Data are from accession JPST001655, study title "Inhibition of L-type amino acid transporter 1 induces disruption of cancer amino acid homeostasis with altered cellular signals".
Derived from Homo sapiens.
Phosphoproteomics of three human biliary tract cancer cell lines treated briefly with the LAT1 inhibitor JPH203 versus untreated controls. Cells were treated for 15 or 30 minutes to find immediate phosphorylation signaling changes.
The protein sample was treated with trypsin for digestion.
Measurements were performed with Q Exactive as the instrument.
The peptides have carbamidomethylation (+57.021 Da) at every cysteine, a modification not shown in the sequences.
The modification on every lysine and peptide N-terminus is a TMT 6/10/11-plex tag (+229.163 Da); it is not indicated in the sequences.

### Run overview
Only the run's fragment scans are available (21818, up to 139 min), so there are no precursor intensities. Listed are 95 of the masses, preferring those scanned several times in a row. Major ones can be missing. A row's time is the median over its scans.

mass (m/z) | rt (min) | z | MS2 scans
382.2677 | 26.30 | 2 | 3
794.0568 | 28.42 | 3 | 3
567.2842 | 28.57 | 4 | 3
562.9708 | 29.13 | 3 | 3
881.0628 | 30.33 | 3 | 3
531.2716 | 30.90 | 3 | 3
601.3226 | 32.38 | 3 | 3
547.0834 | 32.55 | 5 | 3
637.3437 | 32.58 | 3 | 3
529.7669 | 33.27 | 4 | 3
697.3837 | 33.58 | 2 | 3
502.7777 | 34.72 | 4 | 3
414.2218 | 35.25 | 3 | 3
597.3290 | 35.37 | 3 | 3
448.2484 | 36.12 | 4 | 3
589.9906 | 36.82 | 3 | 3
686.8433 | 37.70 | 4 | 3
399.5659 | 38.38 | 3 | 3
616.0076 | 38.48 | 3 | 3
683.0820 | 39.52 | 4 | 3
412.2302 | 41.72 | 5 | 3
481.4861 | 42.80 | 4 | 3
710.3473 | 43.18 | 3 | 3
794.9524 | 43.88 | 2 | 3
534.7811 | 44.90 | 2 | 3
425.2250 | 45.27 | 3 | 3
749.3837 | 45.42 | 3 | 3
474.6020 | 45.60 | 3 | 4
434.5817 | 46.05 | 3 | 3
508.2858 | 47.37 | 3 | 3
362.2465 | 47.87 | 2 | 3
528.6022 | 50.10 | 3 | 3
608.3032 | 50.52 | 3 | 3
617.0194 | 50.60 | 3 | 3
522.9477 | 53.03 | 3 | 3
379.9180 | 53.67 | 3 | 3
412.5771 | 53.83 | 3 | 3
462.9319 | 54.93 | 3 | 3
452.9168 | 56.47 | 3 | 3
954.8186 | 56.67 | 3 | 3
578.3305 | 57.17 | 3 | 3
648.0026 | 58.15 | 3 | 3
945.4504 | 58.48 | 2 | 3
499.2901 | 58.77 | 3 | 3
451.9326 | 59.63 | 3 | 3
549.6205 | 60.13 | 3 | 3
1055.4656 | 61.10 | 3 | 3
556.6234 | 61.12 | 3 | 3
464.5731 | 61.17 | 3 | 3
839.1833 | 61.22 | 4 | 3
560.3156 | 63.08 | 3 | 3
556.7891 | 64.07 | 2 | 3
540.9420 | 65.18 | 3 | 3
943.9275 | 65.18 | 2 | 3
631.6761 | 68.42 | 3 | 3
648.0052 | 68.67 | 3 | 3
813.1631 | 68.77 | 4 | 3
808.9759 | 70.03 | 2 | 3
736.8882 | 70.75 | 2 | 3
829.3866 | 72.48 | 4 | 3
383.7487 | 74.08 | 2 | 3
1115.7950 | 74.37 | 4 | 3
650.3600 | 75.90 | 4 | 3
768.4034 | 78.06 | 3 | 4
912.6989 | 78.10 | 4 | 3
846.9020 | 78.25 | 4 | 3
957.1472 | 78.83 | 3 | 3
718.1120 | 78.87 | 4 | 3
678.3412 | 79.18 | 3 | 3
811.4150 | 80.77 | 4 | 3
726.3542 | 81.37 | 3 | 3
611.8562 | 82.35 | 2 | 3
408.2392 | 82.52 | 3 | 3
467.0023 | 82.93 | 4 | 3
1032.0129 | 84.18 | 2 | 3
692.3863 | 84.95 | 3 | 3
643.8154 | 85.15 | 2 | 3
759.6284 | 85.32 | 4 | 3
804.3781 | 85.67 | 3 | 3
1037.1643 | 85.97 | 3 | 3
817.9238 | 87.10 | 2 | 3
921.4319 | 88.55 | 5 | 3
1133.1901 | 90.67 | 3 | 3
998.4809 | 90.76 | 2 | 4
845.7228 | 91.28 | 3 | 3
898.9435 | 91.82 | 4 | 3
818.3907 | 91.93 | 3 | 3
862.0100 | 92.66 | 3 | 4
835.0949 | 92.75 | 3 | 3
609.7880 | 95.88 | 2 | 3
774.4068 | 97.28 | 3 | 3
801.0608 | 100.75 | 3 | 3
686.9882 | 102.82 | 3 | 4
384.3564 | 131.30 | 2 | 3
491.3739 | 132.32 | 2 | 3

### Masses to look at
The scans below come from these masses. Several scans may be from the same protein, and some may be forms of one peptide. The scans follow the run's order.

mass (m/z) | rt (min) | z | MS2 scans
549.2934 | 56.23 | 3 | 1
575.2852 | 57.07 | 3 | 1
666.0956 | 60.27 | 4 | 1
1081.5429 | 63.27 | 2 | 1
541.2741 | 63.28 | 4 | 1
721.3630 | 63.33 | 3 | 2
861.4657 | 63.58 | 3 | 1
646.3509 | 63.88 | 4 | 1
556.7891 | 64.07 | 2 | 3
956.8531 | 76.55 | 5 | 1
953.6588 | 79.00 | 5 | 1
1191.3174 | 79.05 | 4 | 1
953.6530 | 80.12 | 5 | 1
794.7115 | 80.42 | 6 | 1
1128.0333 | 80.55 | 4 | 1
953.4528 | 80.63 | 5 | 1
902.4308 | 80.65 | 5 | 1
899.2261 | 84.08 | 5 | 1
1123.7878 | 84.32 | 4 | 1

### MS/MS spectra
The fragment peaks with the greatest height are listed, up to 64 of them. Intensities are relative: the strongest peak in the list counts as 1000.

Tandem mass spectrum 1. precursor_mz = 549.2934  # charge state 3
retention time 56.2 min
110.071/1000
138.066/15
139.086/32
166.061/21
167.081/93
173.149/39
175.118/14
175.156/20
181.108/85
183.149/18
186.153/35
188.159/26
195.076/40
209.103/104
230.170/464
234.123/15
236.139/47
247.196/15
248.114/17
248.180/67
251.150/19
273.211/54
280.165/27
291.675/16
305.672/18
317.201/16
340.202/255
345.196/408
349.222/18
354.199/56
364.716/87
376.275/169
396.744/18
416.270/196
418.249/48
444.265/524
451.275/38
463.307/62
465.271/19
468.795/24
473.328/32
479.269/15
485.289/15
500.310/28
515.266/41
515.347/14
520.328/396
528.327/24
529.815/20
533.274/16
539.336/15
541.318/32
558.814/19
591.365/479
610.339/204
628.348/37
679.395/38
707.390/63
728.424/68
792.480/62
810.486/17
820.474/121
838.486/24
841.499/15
Peaks accounted for:
110.07  immonium H
181.11  internal HA-CO
209.10  internal HA
230.17  intact tag
251.15  internal LH
317.20  a1
345.20  b1
364.72  y5 2+
376.28  y1
416.27  a2
444.27  b2
463.31  y2
479.27  b7-H3PO4 2+
520.33  y3
541.32  b3
591.37  y4
610.34  b4-H3PO4
707.39  b5-H3PO4
728.42  y5
820.47  b6-H3PO4
Suggested sequence: DVPS[Phospho]PLHAGSK
Assignment confidence: very high
Also possible: none found
Source protein: Meiosis regulator and mRNA stability factor 1 (MARF1, Q9Y4F3)

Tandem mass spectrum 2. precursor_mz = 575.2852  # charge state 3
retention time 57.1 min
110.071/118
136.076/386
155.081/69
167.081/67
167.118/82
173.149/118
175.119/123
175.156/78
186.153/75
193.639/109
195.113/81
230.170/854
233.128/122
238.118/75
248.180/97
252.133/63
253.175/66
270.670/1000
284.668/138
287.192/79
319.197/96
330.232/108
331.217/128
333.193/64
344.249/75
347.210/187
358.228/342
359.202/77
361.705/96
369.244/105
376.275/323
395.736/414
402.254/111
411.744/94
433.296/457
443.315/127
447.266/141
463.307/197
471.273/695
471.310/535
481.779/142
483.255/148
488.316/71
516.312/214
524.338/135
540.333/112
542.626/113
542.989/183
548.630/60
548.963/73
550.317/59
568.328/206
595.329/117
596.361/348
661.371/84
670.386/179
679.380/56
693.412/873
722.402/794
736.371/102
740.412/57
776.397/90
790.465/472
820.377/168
Peaks accounted for:
136.08  immonium Y
193.64  b1 2+
230.17  intact tag
376.28  y1
463.31  y2
483.26  b6 2+
516.31  b2-NH3
542.63  prec-H3PO4 3+
661.37  y4-H3PO4
670.39  b4-NH3
776.40  y5-H3PO4
Suggested sequence: RFPGYDS[Phospho]ESK
Assignment confidence: moderate
Also possible: RFPGY[Phospho]DSESK (very low)
Source protein: Large ribosomal subunit protein uL18 (RPL5, P46777)

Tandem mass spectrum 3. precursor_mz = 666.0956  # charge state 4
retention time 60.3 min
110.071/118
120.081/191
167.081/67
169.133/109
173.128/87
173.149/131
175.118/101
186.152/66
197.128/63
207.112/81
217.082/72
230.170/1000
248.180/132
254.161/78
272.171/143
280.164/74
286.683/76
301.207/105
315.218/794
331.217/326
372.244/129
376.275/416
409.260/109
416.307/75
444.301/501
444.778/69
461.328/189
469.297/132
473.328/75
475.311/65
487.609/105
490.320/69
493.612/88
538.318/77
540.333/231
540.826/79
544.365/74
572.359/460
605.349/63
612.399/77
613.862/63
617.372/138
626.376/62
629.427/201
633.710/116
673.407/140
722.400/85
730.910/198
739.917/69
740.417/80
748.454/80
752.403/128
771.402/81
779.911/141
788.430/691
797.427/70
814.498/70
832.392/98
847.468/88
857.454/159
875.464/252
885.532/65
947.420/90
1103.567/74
Peaks accounted for:
120.08  immonium F
217.08  internal TD
230.17  intact tag
254.16  internal PR
315.22  y3 2+
331.22  b1
376.28  y1
416.31  a2
444.30  b2
544.37  a3
572.36  b3
612.40  y3-NH3
613.86  y8-H3PO4 2+
629.43  y3
673.41  b4
730.91  y10-H3PO4 2+
771.40  b5-NH3
788.43  b5
847.47  a6
857.45  b6-H2O
875.46  b6
1103.57  b8
Suggested sequence: TLQTDSIDSFETQRT[Phospho]PRK
Assignment confidence: high
Also possible: TLQTDSIDSFET[Phospho]QRTPRK (very low)
Source protein: Retinoblastoma-associated protein (RB1, P06400)

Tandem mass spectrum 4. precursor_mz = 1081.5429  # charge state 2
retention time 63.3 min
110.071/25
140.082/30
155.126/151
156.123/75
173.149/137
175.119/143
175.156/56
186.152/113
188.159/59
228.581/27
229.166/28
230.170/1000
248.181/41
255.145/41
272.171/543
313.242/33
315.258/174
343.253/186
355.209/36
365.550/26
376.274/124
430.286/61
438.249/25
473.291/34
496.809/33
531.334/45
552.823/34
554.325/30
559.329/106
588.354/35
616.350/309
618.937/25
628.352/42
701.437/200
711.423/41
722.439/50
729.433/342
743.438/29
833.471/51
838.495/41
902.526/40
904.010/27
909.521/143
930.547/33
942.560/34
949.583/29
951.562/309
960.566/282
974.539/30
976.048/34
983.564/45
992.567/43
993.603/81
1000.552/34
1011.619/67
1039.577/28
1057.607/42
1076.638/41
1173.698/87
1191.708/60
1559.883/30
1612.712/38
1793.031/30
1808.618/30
Peaks accounted for:
175.12  y1
230.17  intact tag
255.15  y2-NH3
272.17  y2
315.26  a1
343.25  b1
355.21  y3-H3PO4
430.29  b2
531.33  a3
559.33  b3
588.35  a4
616.35  b4
701.44  a5
711.42  b5-H2O
729.43  b5
909.52  b7-H3PO4
1057.61  y7-H3PO4
Suggested sequence: ISEGLPT[Phospho]PTKM[Oxidation]T[Phospho]PR
Assignment confidence: high
Also possible: none found
Source protein: Retinoblastoma-associated protein (RB1, P06400)

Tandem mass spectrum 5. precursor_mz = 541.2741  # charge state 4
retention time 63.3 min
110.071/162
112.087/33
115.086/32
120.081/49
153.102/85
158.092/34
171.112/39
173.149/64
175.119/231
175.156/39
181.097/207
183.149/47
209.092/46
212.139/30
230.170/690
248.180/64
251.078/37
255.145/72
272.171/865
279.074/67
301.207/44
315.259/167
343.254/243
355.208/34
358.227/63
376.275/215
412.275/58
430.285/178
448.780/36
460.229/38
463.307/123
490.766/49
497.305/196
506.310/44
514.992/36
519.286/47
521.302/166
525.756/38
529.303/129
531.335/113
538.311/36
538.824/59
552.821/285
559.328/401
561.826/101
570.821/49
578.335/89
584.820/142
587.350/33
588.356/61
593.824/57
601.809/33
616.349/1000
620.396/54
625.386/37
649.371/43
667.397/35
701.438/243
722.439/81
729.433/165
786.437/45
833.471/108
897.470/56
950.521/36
Same neutral mass as scan 4, in a different charge state and at about the same time. Recurring here: that scan's b1, b2, b3, b4, b5, y1 and y2.
Peaks accounted for:
112.09  immonium R-NH3
158.09  y1-NH3
171.11  internal GL
175.12  y1
230.17  intact tag
251.08  internal PT[Phospho]-CO
255.15  y2-NH3
272.17  y2
279.07  internal PT[Phospho]
315.26  a1
343.25  b1
355.21  y3-H3PO4
412.28  b2-H2O
430.29  b2
529.30  y7-H3PO4 2+
531.34  a3
559.33  b3
588.36  a4
616.35  b4
701.44  a5
729.43  b5
Suggested sequence: ISEGLPT[Phospho]PTKM[Oxidation]T[Phospho]PR
Assignment confidence: high
Also possible: none found
Source protein: Retinoblastoma-associated protein (RB1, P06400)

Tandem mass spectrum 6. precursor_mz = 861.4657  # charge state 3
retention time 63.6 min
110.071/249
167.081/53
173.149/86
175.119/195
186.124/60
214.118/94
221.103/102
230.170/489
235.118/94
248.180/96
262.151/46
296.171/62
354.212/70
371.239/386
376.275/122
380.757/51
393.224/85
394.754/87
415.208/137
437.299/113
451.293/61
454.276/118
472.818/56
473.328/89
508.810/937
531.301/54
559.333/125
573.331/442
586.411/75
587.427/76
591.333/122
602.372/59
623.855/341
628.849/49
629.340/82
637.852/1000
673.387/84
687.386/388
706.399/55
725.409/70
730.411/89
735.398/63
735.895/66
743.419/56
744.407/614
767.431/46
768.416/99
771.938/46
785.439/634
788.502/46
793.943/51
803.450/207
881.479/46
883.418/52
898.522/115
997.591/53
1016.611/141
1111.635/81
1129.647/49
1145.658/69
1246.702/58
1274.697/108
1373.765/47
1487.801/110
Peaks accounted for:
110.07  immonium H
175.12  y1
186.12  y3 2+
214.12  internal VN
230.17  intact tag
235.12  internal PH
296.17  y5-H3PO4 2+
354.21  y3-NH3
371.24  y3
393.22  y7-H3PO4 2+
394.75  b3 2+
451.29  b4 2+
454.28  y4-H3PO4
508.81  b5 2+
573.33  b6 2+
587.43  b1
591.33  y5-H3PO4
628.85  b7-H2O 2+
629.34  b7-NH3 2+
637.85  b7 2+
687.39  b8 2+
735.40  b9-H2O 2+
735.90  b9-NH3 2+
744.41  b9 2+
785.44  y7-H3PO4
788.50  b3
793.94  b10 2+
883.42  y7
898.52  y8-H3PO4
997.59  y9-H3PO4
1016.61  b5
1111.64  y10-H3PO4
1145.66  b6
1246.70  a7
1274.70  b7
1373.77  b8
1487.80  b9
Suggested sequence: KSNLDEEVNVIPPHT[Phospho]PVR
Assignment confidence: very high
Also possible: none found
Source protein: Retinoblastoma-associated protein (RB1, P06400)

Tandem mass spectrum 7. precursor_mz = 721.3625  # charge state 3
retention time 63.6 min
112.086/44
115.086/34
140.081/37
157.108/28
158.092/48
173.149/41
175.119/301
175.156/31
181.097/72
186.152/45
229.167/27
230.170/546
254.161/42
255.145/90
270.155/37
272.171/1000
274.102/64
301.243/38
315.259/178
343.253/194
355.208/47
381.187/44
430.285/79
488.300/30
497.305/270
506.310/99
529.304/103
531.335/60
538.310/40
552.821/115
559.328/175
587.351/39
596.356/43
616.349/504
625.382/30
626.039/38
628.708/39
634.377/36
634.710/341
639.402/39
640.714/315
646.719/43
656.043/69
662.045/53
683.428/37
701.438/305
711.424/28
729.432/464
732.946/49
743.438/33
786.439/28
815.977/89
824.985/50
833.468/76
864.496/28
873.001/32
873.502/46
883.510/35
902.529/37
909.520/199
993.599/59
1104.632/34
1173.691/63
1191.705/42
The same neutral mass as scan 5, at another charge and at about the same time. Shared peaks include scan 5's b1, b2, b3, b4, b5, y1 and y2.
Peaks accounted for:
112.09  immonium R-NH3
157.11  y1-H2O
158.09  y1-NH3
175.12  y1
230.17  intact tag
254.16  y2-H2O
255.15  y2-NH3
272.17  y2
274.10  internal SEG
315.26  a1
343.25  b1
355.21  y3-H3PO4
430.29  b2
529.30  y7-H3PO4 2+
531.34  a3
559.33  b3
616.35  b4
701.44  a5
711.42  b5-H2O
729.43  b5
732.95  b10-H3PO4 2+
909.52  b7-H3PO4
Suggested sequence: ISEGLPT[Phospho]PTKM[Oxidation]T[Phospho]PR
Assignment confidence: very high
Also possible: none found
Source protein: Retinoblastoma-associated protein (RB1, P06400)

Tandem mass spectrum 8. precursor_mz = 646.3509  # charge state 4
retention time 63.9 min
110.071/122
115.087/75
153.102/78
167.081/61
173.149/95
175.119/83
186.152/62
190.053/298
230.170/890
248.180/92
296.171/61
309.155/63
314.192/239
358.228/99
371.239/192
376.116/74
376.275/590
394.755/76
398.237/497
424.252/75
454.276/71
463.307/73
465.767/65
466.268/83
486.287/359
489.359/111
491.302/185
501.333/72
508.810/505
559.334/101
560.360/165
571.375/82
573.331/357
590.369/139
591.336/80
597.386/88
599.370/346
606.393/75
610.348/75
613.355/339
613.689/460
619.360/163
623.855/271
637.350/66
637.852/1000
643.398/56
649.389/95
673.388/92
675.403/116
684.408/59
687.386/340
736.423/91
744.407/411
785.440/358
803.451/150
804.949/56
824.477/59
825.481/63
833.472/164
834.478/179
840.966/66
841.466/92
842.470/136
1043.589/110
Same neutral mass as scan 6, at another charge and at about the same time. Shared peaks include scan 6's b3 2+, b5 2+, b6 2+, b7 2+, b8 2+, b9 2+, y1 and y3.
Peaks accounted for:
110.07  immonium H
175.12  y1
230.17  intact tag
296.17  y5-H3PO4 2+
371.24  y3
394.76  b3 2+
424.25  internal NVIP
454.28  y4-H3PO4
508.81  b5 2+
573.33  b6 2+
591.34  y5-H3PO4
637.85  b7 2+
687.39  b8 2+
744.41  b9 2+
785.44  y7-H3PO4
Suggested sequence: KSNLDEEVNVIPPHT[Phospho]PVR
Assignment confidence: very high
Also possible: none found
Source protein: Retinoblastoma-associated protein (RB1, P06400)

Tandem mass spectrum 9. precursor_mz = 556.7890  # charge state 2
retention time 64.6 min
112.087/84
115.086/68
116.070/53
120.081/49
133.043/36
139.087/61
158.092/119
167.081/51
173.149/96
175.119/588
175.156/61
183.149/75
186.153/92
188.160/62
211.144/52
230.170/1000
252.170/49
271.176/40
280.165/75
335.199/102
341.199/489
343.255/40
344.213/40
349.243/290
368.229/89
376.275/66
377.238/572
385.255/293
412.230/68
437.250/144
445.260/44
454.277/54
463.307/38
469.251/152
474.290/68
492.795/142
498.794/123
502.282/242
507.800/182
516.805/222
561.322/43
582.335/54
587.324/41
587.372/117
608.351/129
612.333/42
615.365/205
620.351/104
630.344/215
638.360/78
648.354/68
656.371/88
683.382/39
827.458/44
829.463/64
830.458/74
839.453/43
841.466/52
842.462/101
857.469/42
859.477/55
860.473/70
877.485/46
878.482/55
Peaks accounted for:
112.09  immonium R-NH3
120.08  immonium F
158.09  y1-NH3
175.12  y1
230.17  intact tag
271.18  y2-NH3
349.24  a1
368.23  y3-NH3
377.24  b1
385.26  y3
454.28  y4-H3PO4
474.29  b2
507.80  prec-H3PO4 2+
561.32  b3
630.34  b4-H3PO4
638.36  y6-H3PO4
Suggested sequence: FPSS[Phospho]PLR
Assignment confidence: very high
Also possible: none found
Source protein: Retinoblastoma-associated protein (RB1, P06400)

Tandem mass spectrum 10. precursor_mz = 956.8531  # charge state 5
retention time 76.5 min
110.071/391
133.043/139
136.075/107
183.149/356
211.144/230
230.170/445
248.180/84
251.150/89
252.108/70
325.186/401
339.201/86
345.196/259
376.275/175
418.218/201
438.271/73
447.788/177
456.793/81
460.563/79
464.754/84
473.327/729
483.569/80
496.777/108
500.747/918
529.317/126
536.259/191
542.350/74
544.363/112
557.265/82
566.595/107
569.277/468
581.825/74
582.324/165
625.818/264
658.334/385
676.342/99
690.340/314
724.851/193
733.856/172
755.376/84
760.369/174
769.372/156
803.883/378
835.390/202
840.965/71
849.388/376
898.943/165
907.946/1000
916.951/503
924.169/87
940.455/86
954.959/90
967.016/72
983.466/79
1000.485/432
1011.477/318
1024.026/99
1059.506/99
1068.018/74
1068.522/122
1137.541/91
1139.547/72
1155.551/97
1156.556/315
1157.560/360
Peaks accounted for:
110.07  immonium H
133.04  immonium C(cam)
136.08  immonium Y
183.15  internal PL-CO
211.14  internal PL
230.17  intact tag
251.15  b2 2+
252.11  internal NH
325.19  internal PLN
339.20  internal PLQ
345.20  b1
376.28  y1
438.27  internal PLNL
447.79  y6-H3PO4 2+
460.56  b10 3+
473.33  y2
496.78  y6 2+
500.75  b7 2+
542.35  y3-H3PO4
566.60  b13 3+
569.28  b8 2+
625.82  b9 2+
690.34  b10 2+
724.85  b11-H2O 2+
733.86  b11 2+
760.37  b12-H2O 2+
769.37  b12 2+
849.39  b13 2+
983.47  b7-NH3
1000.49  b7
1011.48  b16 2+
1059.51  b17-NH3 2+
1068.02  b17 2+
1068.52  b17 2+ iso1
1137.54  b8
Suggested sequence: DREGPTDHLESACPLNLPLQNNHT[Phospho]AADM[Oxidation]YLSPVRS[Phospho]PK isolated at M+2
Assignment confidence: low
Also possible: DREGPTDHLESACPLNLPLQNNHTAADM[Oxidation]YLS[Phospho]PVRS[Phospho]PK isolated at M+2 (very low); DREGPTDHLESACPLNLPLQNNHTAADM[Oxidation]Y[Phospho]LSPVRS[Phospho]PK isolated at M+2 (very low)
Source protein: Retinoblastoma-associated protein (RB1, P06400), if the peptide is right

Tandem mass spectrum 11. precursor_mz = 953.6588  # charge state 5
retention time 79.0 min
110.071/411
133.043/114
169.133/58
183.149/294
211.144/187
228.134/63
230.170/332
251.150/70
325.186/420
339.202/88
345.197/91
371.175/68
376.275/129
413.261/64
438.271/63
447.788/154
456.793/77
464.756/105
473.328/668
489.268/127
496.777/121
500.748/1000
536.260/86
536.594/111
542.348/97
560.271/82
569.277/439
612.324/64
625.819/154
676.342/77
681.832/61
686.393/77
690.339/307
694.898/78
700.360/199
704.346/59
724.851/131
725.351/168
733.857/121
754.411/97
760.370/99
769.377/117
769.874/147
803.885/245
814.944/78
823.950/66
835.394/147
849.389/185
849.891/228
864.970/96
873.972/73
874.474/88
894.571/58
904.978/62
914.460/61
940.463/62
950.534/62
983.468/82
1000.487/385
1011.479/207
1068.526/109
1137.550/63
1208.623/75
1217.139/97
Peaks accounted for:
110.07  immonium H
133.04  immonium C(cam)
183.15  internal PL-CO
211.14  internal PL
228.13  internal LN
230.17  intact tag
251.15  b2 2+
325.19  internal PLN
339.20  internal PLQ
345.20  b1
371.18  internal CPL
376.28  y1
438.27  internal PLNL
447.79  y6-H3PO4 2+
473.33  y2
496.78  y6 2+
500.75  b7 2+
542.35  y3-H3PO4
560.27  b8-H2O 2+
569.28  b8 2+
612.32  b3-H2O
625.82  b9 2+
681.83  b10-NH3 2+
690.34  b10 2+
704.35  internal PLQNNH
724.85  b11-H2O 2+
725.35  b11-H2O 2+ iso1
733.86  b11 2+
760.37  b12-H2O 2+
769.38  b12 2+
769.87  b12 2+ iso1
849.39  b13 2+
849.89  b13 2+ iso1
894.57  y6-H3PO4
983.47  b7-NH3
1000.49  b7
1011.48  b16 2+
1137.55  b8
Suggested sequence: DREGPTDHLESACPLNLPLQNNHTAADMYLS[Phospho]PVRS[Phospho]PK isolated at M+2
Assignment confidence: low
Also possible: DREGPTDHLESACPLNLPLQNNHT[Phospho]AADMYLSPVRS[Phospho]PK isolated at M+2 (very low); DREGPTDHLESACPLNLPLQNNHTAADMY[Phospho]LSPVRS[Phospho]PK isolated at M+2 (very low)
Source protein: Retinoblastoma-associated protein (RB1, P06400)

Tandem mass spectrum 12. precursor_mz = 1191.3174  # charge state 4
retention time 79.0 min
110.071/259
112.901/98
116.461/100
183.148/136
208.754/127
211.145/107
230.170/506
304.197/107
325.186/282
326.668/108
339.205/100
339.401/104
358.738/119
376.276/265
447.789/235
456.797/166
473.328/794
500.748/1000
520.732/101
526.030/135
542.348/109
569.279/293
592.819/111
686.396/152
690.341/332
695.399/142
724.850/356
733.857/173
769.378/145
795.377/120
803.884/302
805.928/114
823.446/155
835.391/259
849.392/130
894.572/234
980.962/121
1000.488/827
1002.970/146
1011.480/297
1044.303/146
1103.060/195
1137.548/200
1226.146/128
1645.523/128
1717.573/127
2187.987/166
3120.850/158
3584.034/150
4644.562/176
Peaks accounted for:
110.07  immonium H
183.15  internal PL-CO
211.15  internal PL
230.17  intact tag
325.19  internal PLN
339.21  internal PLQ
376.28  y1
447.79  y6-H3PO4 2+
473.33  y2
500.75  b7 2+
542.35  y3-H3PO4
569.28  b8 2+
690.34  b10 2+
724.85  b11-H2O 2+
733.86  b11 2+
769.38  b12 2+
849.39  b13 2+
894.57  y6-H3PO4
1000.49  b7
1002.97  b16-NH3 2+
1011.48  b16 2+
1137.55  b8
Suggested sequence: DREGPTDHLESACPLNLPLQNNHTAADMYLS[Phospho]PVRS[Phospho]PK
Assignment confidence: low
Also possible: DREGPTDHLESACPLNLPLQNNHT[Phospho]AADMYLSPVRS[Phospho]PK (very low); DREGPTDHLESACPLNLPLQNNHTAADMY[Phospho]LSPVRS[Phospho]PK (very low)
Source protein: Retinoblastoma-associated protein (RB1, P06400)

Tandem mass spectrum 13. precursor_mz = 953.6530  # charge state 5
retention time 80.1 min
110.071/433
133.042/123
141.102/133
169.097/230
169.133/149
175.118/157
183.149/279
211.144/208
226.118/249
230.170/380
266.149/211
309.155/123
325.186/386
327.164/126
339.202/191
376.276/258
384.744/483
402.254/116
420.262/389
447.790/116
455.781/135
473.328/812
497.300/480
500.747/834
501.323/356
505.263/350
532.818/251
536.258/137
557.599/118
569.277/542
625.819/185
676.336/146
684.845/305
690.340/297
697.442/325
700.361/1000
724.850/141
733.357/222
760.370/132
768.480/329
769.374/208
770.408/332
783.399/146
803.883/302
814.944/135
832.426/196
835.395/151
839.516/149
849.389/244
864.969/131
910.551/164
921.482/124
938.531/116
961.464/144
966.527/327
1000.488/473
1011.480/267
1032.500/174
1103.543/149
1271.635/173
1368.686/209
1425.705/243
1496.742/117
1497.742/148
Peaks accounted for:
110.07  immonium H
133.04  immonium C(cam)
230.17  intact tag
266.15  y4 3+
325.19  internal PLN
339.20  internal PLQ
376.28  y1
447.79  y6-H3PO4 2+
473.33  y2
500.75  b7 2+
569.28  b8 2+
625.82  b9 2+
690.34  b10 2+
724.85  b11-H2O 2+
760.37  b12-H2O 2+
769.37  b12 2+
849.39  b13 2+
1000.49  b7
1011.48  b16 2+
Suggested sequence: DREGPTDHLESACPLNLPLQNNHTAADMYLS[Phospho]PVRS[Phospho]PK isolated at M+2
Assignment confidence: low
Also possible: DREGPTDHLESACPLNLPLQNNHTAADMY[Phospho]LSPVRS[Phospho]PK isolated at M+2 (very low); DREGPTDHLESACPLNLPLQNNHT[Phospho]AADMYLSPVRS[Phospho]PK isolated at M+2 (very low)
Source protein: Retinoblastoma-associated protein (RB1, P06400)

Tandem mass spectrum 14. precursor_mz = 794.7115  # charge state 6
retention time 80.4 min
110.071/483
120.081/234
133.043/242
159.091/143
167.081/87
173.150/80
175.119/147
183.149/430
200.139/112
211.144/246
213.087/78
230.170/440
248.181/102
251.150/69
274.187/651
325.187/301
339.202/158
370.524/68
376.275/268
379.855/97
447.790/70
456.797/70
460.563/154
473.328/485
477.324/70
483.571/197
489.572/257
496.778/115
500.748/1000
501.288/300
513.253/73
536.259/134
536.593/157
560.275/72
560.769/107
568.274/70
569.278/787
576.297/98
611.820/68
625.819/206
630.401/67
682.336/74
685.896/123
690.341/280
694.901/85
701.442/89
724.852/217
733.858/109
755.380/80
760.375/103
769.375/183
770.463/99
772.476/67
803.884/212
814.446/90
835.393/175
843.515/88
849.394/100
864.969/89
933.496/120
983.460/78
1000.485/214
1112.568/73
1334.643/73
Peaks accounted for:
110.07  immonium H
133.04  immonium C(cam)
183.15  internal PL-CO
211.14  internal PL
230.17  intact tag
251.15  b2 2+
325.19  internal PLN
339.20  internal PLQ
376.28  y1
379.86  b8 3+
447.79  y6-H3PO4 2+
460.56  b10 3+
473.33  y2
489.57  b11 3+
496.78  y6 2+
500.75  b7 2+
513.25  b12 3+
560.28  b8-H2O 2+
560.77  b8-NH3 2+
569.28  b8 2+
625.82  b9 2+
690.34  b10 2+
724.85  b11-H2O 2+
733.86  b11 2+
760.38  b12-H2O 2+
769.38  b12 2+
849.39  b13 2+
983.46  b7-NH3
1000.49  b7
Suggested sequence: DREGPTDHLESACPLNLPLQNNHTAADMYLS[Phospho]PVRS[Phospho]PK isolated at M+1
Assignment confidence: very low
Also possible: DREGPTDHLESACPLNLPLQNNHT[Phospho]AADMYLSPVRS[Phospho]PK isolated at M+1 (very low); DREGPTDHLESACPLNLPLQNN[Deamidated]HT[Phospho]AADMYLSPVRS[Phospho]PK (very low); DREGPTDHLESACPLNLPLQN[Deamidated]NHT[Phospho]AADMYLSPVRS[Phospho]PK (very low)
Source protein: Retinoblastoma-associated protein (RB1, P06400), if the peptide is right

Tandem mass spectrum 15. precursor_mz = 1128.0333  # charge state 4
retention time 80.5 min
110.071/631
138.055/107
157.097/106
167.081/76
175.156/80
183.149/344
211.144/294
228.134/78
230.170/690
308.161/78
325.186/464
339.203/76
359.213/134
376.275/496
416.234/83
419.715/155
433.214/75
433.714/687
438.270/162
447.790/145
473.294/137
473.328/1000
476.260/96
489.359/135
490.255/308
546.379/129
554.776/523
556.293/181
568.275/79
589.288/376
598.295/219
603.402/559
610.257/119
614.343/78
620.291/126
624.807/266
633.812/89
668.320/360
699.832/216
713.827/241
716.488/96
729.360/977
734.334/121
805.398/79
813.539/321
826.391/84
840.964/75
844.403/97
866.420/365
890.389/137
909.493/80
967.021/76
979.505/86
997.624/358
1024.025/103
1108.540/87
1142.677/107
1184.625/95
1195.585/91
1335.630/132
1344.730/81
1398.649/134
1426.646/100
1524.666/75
Peaks accounted for:
110.07  immonium H
183.15  internal PL-CO
211.14  internal PL
228.13  internal LN
230.17  intact tag
325.19  internal PLN
339.20  internal PLQ
359.21  b1
376.28  y1
416.23  b2
433.71  b6 2+
438.27  internal PLNL
447.79  y6-H3PO4 2+
473.33  y2
490.26  b7 2+
554.78  b8 2+
589.29  b9-H2O 2+
598.30  b9 2+
624.81  b10-H2O 2+
633.81  b10 2+
713.83  b11 2+
729.36  b5
866.42  b6
979.51  b7
1108.54  b8
1195.59  b9
1398.65  a11
1426.65  b11
Suggested sequence: EGPTDHLESACPLNLPLQNNHTAADM[Oxidation]YLS[Phospho]PVRS[Phospho]PK isolated at M+2
Assignment confidence: low
Also possible: EGPTDHLESACPLNLPLQNNHTAADM[Oxidation]Y[Phospho]LSPVRS[Phospho]PK isolated at M+2 (very low); EGPTDHLESACPLNLPLQNNHT[Phospho]AADM[Oxidation]YLSPVRS[Phospho]PK isolated at M+2 (very low)
Source protein: Retinoblastoma-associated protein (RB1, P06400)

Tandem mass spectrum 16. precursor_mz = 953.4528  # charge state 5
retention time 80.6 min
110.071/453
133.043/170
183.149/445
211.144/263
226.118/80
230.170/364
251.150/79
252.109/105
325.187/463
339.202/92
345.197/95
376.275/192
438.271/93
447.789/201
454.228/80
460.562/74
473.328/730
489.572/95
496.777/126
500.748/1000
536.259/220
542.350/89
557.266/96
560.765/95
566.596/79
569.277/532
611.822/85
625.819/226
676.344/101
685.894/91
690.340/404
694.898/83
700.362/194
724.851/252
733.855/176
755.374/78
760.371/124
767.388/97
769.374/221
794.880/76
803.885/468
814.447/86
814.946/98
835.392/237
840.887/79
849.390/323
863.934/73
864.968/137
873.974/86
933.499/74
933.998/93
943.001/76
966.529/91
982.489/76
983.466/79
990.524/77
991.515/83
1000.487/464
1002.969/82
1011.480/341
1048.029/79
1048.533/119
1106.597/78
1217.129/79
Peaks accounted for:
110.07  immonium H
133.04  immonium C(cam)
183.15  internal PL-CO
211.14  internal PL
230.17  intact tag
251.15  b2 2+
252.11  internal NH
325.19  internal PLN
339.20  internal PLQ
345.20  b1
376.28  y1
438.27  internal PLNL
447.79  y6-H3PO4 2+
460.56  b10 3+
473.33  y2
489.57  b11 3+
496.78  y6 2+
500.75  b7 2+
542.35  y3-H3PO4
560.77  b8-NH3 2+
566.60  b13 3+
569.28  b8 2+
625.82  b9 2+
690.34  b10 2+
724.85  b11-H2O 2+
733.86  b11 2+
760.37  b12-H2O 2+
767.39  b5-NH3
769.37  b12 2+
849.39  b13 2+
983.47  b7-NH3
1000.49  b7
1002.97  b16-NH3 2+
1011.48  b16 2+
Suggested sequence: DREGPTDHLESACPLNLPLQNNHTAADMYLS[Phospho]PVRS[Phospho]PK isolated at M+1
Assignment confidence: low
Also possible: DREGPTDHLESACPLNLPLQNNHT[Phospho]AADMYLSPVRS[Phospho]PK isolated at M+1 (very low); DREGPTDHLESACPLNLPLQNNHTAADMY[Phospho]LSPVRS[Phospho]PK isolated at M+1 (very low)
Source protein: Retinoblastoma-associated protein (RB1, P06400)

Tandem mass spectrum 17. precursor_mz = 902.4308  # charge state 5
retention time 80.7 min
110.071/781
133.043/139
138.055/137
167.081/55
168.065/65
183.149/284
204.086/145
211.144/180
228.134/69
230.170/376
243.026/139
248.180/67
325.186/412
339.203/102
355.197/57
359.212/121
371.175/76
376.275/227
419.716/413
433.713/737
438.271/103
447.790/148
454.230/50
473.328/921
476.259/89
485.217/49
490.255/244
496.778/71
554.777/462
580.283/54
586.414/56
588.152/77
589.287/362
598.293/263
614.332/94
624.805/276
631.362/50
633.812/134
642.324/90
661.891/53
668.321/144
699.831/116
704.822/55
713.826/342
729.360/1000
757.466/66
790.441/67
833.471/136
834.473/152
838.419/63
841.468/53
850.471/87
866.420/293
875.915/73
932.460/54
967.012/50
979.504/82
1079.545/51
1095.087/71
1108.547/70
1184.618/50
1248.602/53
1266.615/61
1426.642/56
Peaks accounted for:
110.07  immonium H
133.04  immonium C(cam)
183.15  internal PL-CO
211.14  internal PL
228.13  internal LN
230.17  intact tag
325.19  internal PLN
339.20  internal PLQ
359.21  b1
371.18  internal CPL
376.28  y1
433.71  b6 2+
438.27  internal PLNL
447.79  y6-H3PO4 2+
473.33  y2
485.22  internal CPLN
490.26  b7 2+
496.78  y6 2+
554.78  b8 2+
589.29  b9-H2O 2+
598.29  b9 2+
614.33  b4
624.81  b10-H2O 2+
633.81  b10 2+
704.82  b11-H2O 2+
713.83  b11 2+
729.36  b5
866.42  b6
875.92  b14 2+
932.46  b15 2+
979.50  b7
1108.55  b8
1248.60  b10-H2O
1266.62  b10
1426.64  b11
Suggested sequence: EGPTDHLESACPLNLPLQNNHTAADM[Oxidation]YLS[Phospho]PVRS[Phospho]PK isolated at M+1
Assignment confidence: low
Also possible: EGPTDHLESACPLNLPLQNNHTAADM[Oxidation]Y[Phospho]LSPVRS[Phospho]PK isolated at M+1 (very low); EGPTDHLESACPLNLPLQNN[Deamidated]HTAADM[Oxidation]YLS[Phospho]PVRS[Phospho]PK (very low); EGPTDHLESACPLNLPLQN[Deamidated]NHTAADM[Oxidation]YLS[Phospho]PVRS[Phospho]PK (very low)
Source protein: Retinoblastoma-associated protein (RB1, P06400), if the peptide is right

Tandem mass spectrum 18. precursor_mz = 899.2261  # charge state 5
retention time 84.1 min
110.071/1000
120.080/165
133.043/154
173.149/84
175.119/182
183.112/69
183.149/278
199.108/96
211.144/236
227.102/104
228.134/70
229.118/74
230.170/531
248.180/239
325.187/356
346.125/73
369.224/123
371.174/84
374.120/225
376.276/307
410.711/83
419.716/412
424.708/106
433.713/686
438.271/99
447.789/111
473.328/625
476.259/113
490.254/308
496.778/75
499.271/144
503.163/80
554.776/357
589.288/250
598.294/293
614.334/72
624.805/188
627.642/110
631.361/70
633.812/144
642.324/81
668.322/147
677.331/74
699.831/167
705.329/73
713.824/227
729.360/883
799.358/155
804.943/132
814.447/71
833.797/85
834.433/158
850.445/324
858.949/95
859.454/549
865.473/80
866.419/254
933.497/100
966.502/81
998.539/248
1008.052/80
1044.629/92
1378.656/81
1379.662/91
Peaks accounted for:
110.07  immonium H
133.04  immonium C(cam)
183.15  internal PL-CO
199.11  internal PT
211.14  internal PL
228.13  internal LN
230.17  intact tag
325.19  internal PLN
371.17  internal CPL
376.28  y1
424.71  b6-H2O 2+
433.71  b6 2+
438.27  internal PLNL
447.79  y6-H3PO4 2+
473.33  y2
490.25  b7 2+
496.78  y6 2+
554.78  b8 2+
589.29  b9-H2O 2+
598.29  b9 2+
614.33  b4
624.81  b10-H2O 2+
633.81  b10 2+
705.33  internal PLQNN[Deamidated]H
713.82  b11 2+
729.36  b5
866.42  b6
Suggested sequence: EGPTDHLESACPLNLPLQNN[Deamidated]HTAADMYLS[Phospho]PVRS[Phospho]PK
Assignment confidence: very low
Also possible: EGPTDHLESACPLNLPLQN[Deamidated]NHTAADMYLS[Phospho]PVRS[Phospho]PK (very low); EGPTDHLESACPLNLPLQNNHTAADMYLS[Phospho]PVRS[Phospho]PK isolated at M+1 (very low); EGPTDHLESACPLN[Deamidated]LPLQNNHTAADMYLS[Phospho]PVRS[Phospho]PK (very low)
Source protein: Retinoblastoma-associated protein (RB1, P06400), if the peptide is right

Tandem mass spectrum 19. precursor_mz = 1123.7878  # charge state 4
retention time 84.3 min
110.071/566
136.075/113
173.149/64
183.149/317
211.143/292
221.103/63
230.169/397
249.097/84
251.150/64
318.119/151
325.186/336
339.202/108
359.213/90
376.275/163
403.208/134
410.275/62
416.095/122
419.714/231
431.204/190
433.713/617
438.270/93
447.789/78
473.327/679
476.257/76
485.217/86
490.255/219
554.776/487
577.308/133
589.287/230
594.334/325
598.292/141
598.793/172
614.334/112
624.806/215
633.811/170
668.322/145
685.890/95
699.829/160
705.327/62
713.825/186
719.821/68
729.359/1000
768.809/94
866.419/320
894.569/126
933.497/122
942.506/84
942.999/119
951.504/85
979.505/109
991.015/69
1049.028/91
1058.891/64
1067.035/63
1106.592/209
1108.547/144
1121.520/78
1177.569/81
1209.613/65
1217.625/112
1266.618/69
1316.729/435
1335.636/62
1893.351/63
Peaks accounted for:
110.07  immonium H
136.08  immonium Y
183.15  internal PL-CO
211.14  internal PL
230.17  intact tag
251.15  internal HL
325.19  internal PLN
339.20  internal PLQ
359.21  b1
376.28  y1
433.71  b6 2+
438.27  internal PLNL
447.79  y6-H3PO4 2+
473.33  y2
485.22  internal CPLN
490.26  b7 2+
554.78  b8 2+
589.29  b9-H2O 2+
598.29  b9 2+
598.79  b9 2+ iso1
614.33  b4
624.81  b10-H2O 2+
633.81  b10 2+
713.83  b11 2+
729.36  b5
866.42  b6
894.57  y6-H3PO4
951.50  a7
979.51  b7
1108.55  b8
1177.57  b9-H2O
1266.62  b10
Suggested sequence: EGPTDHLESACPLNLPLQNNHTAADMYLS[Phospho]PVRS[Phospho]PK isolated at M+1
Assignment confidence: low
Also possible: EGPTDHLESACPLNLPLQNNHTAADMY[Phospho]LSPVRS[Phospho]PK isolated at M+1 (very low); EGPTDHLESACPLNLPLQNN[Deamidated]HTAADMYLS[Phospho]PVRS[Phospho]PK (very low); EGPTDHLESACPLNLPLQN[Deamidated]NHTAADMYLS[Phospho]PVRS[Phospho]PK (very low)
Source protein: Retinoblastoma-associated protein (RB1, P06400), if the peptide is right

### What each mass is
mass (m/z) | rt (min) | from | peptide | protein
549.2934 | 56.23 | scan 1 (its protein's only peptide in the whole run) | DVPS[Phospho]PLHAGSK | MARF1 (rests on one peptide)
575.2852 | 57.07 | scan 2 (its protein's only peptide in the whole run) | RFPGYDS[Phospho]ESK (site uncertain) | RPL5 (rests on one peptide)
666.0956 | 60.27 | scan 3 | TLQTDSIDSFETQRT[Phospho]PRK (site uncertain) | RB1
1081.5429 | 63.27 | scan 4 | ISEGLPT[Phospho]PTKM[Oxidation]T[Phospho]PR | RB1
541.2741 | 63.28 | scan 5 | ISEGLPT[Phospho]PTKM[Oxidation]T[Phospho]PR | RB1
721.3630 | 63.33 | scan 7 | ISEGLPT[Phospho]PTKM[Oxidation]T[Phospho]PR | RB1
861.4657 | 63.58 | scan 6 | KSNLDEEVNVIPPHT[Phospho]PVR | RB1
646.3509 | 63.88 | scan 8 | KSNLDEEVNVIPPHT[Phospho]PVR | RB1
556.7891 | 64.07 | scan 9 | FPSS[Phospho]PLR | RB1
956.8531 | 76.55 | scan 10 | DREGPTDHLESACPLNLPLQNNHT[Phospho]AADM[Oxidation]YLSPVRS[Phospho]PK isolated at M+2 (uncertain) | RB1, if the peptide is right
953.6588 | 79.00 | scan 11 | DREGPTDHLESACPLNLPLQNNHTAADMYLS[Phospho]PVRS[Phospho]PK isolated at M+2 (site uncertain) | RB1
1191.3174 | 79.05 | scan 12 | DREGPTDHLESACPLNLPLQNNHTAADMYLS[Phospho]PVRS[Phospho]PK (site uncertain) | RB1
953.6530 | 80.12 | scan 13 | DREGPTDHLESACPLNLPLQNNHTAADMYLS[Phospho]PVRS[Phospho]PK isolated at M+2 (site uncertain) | RB1
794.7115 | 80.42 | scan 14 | DREGPTDHLESACPLNLPLQNNHTAADMYLS[Phospho]PVRS[Phospho]PK isolated at M+1 (only a guess) | RB1, if the peptide is right
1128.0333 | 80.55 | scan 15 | EGPTDHLESACPLNLPLQNNHTAADM[Oxidation]YLS[Phospho]PVRS[Phospho]PK isolated at M+2 (site uncertain) | RB1
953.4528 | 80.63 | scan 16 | DREGPTDHLESACPLNLPLQNNHTAADMYLS[Phospho]PVRS[Phospho]PK isolated at M+1 (site uncertain) | RB1
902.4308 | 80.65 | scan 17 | EGPTDHLESACPLNLPLQNNHTAADM[Oxidation]YLS[Phospho]PVRS[Phospho]PK isolated at M+1 (only a guess) | RB1, if the peptide is right
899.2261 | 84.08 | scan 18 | EGPTDHLESACPLNLPLQNN[Deamidated]HTAADMYLS[Phospho]PVRS[Phospho]PK (only a guess) | RB1, if the peptide is right
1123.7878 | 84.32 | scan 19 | EGPTDHLESACPLNLPLQNNHTAADMYLS[Phospho]PVRS[Phospho]PK isolated at M+1 (only a guess) | RB1, if the peptide is right

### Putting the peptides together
- Scans 3, 4, 5, 6, 7, 8, 9, 11, 12, 13, 15 and 16: 6 peptides of Retinoblastoma-associated protein (RB1, P06400). These scans cover residues 342-376, 578-614, 792-798 and 815-828 of its 928 residues. Scans 10, 14, 17, 18 and 19 may belong here too.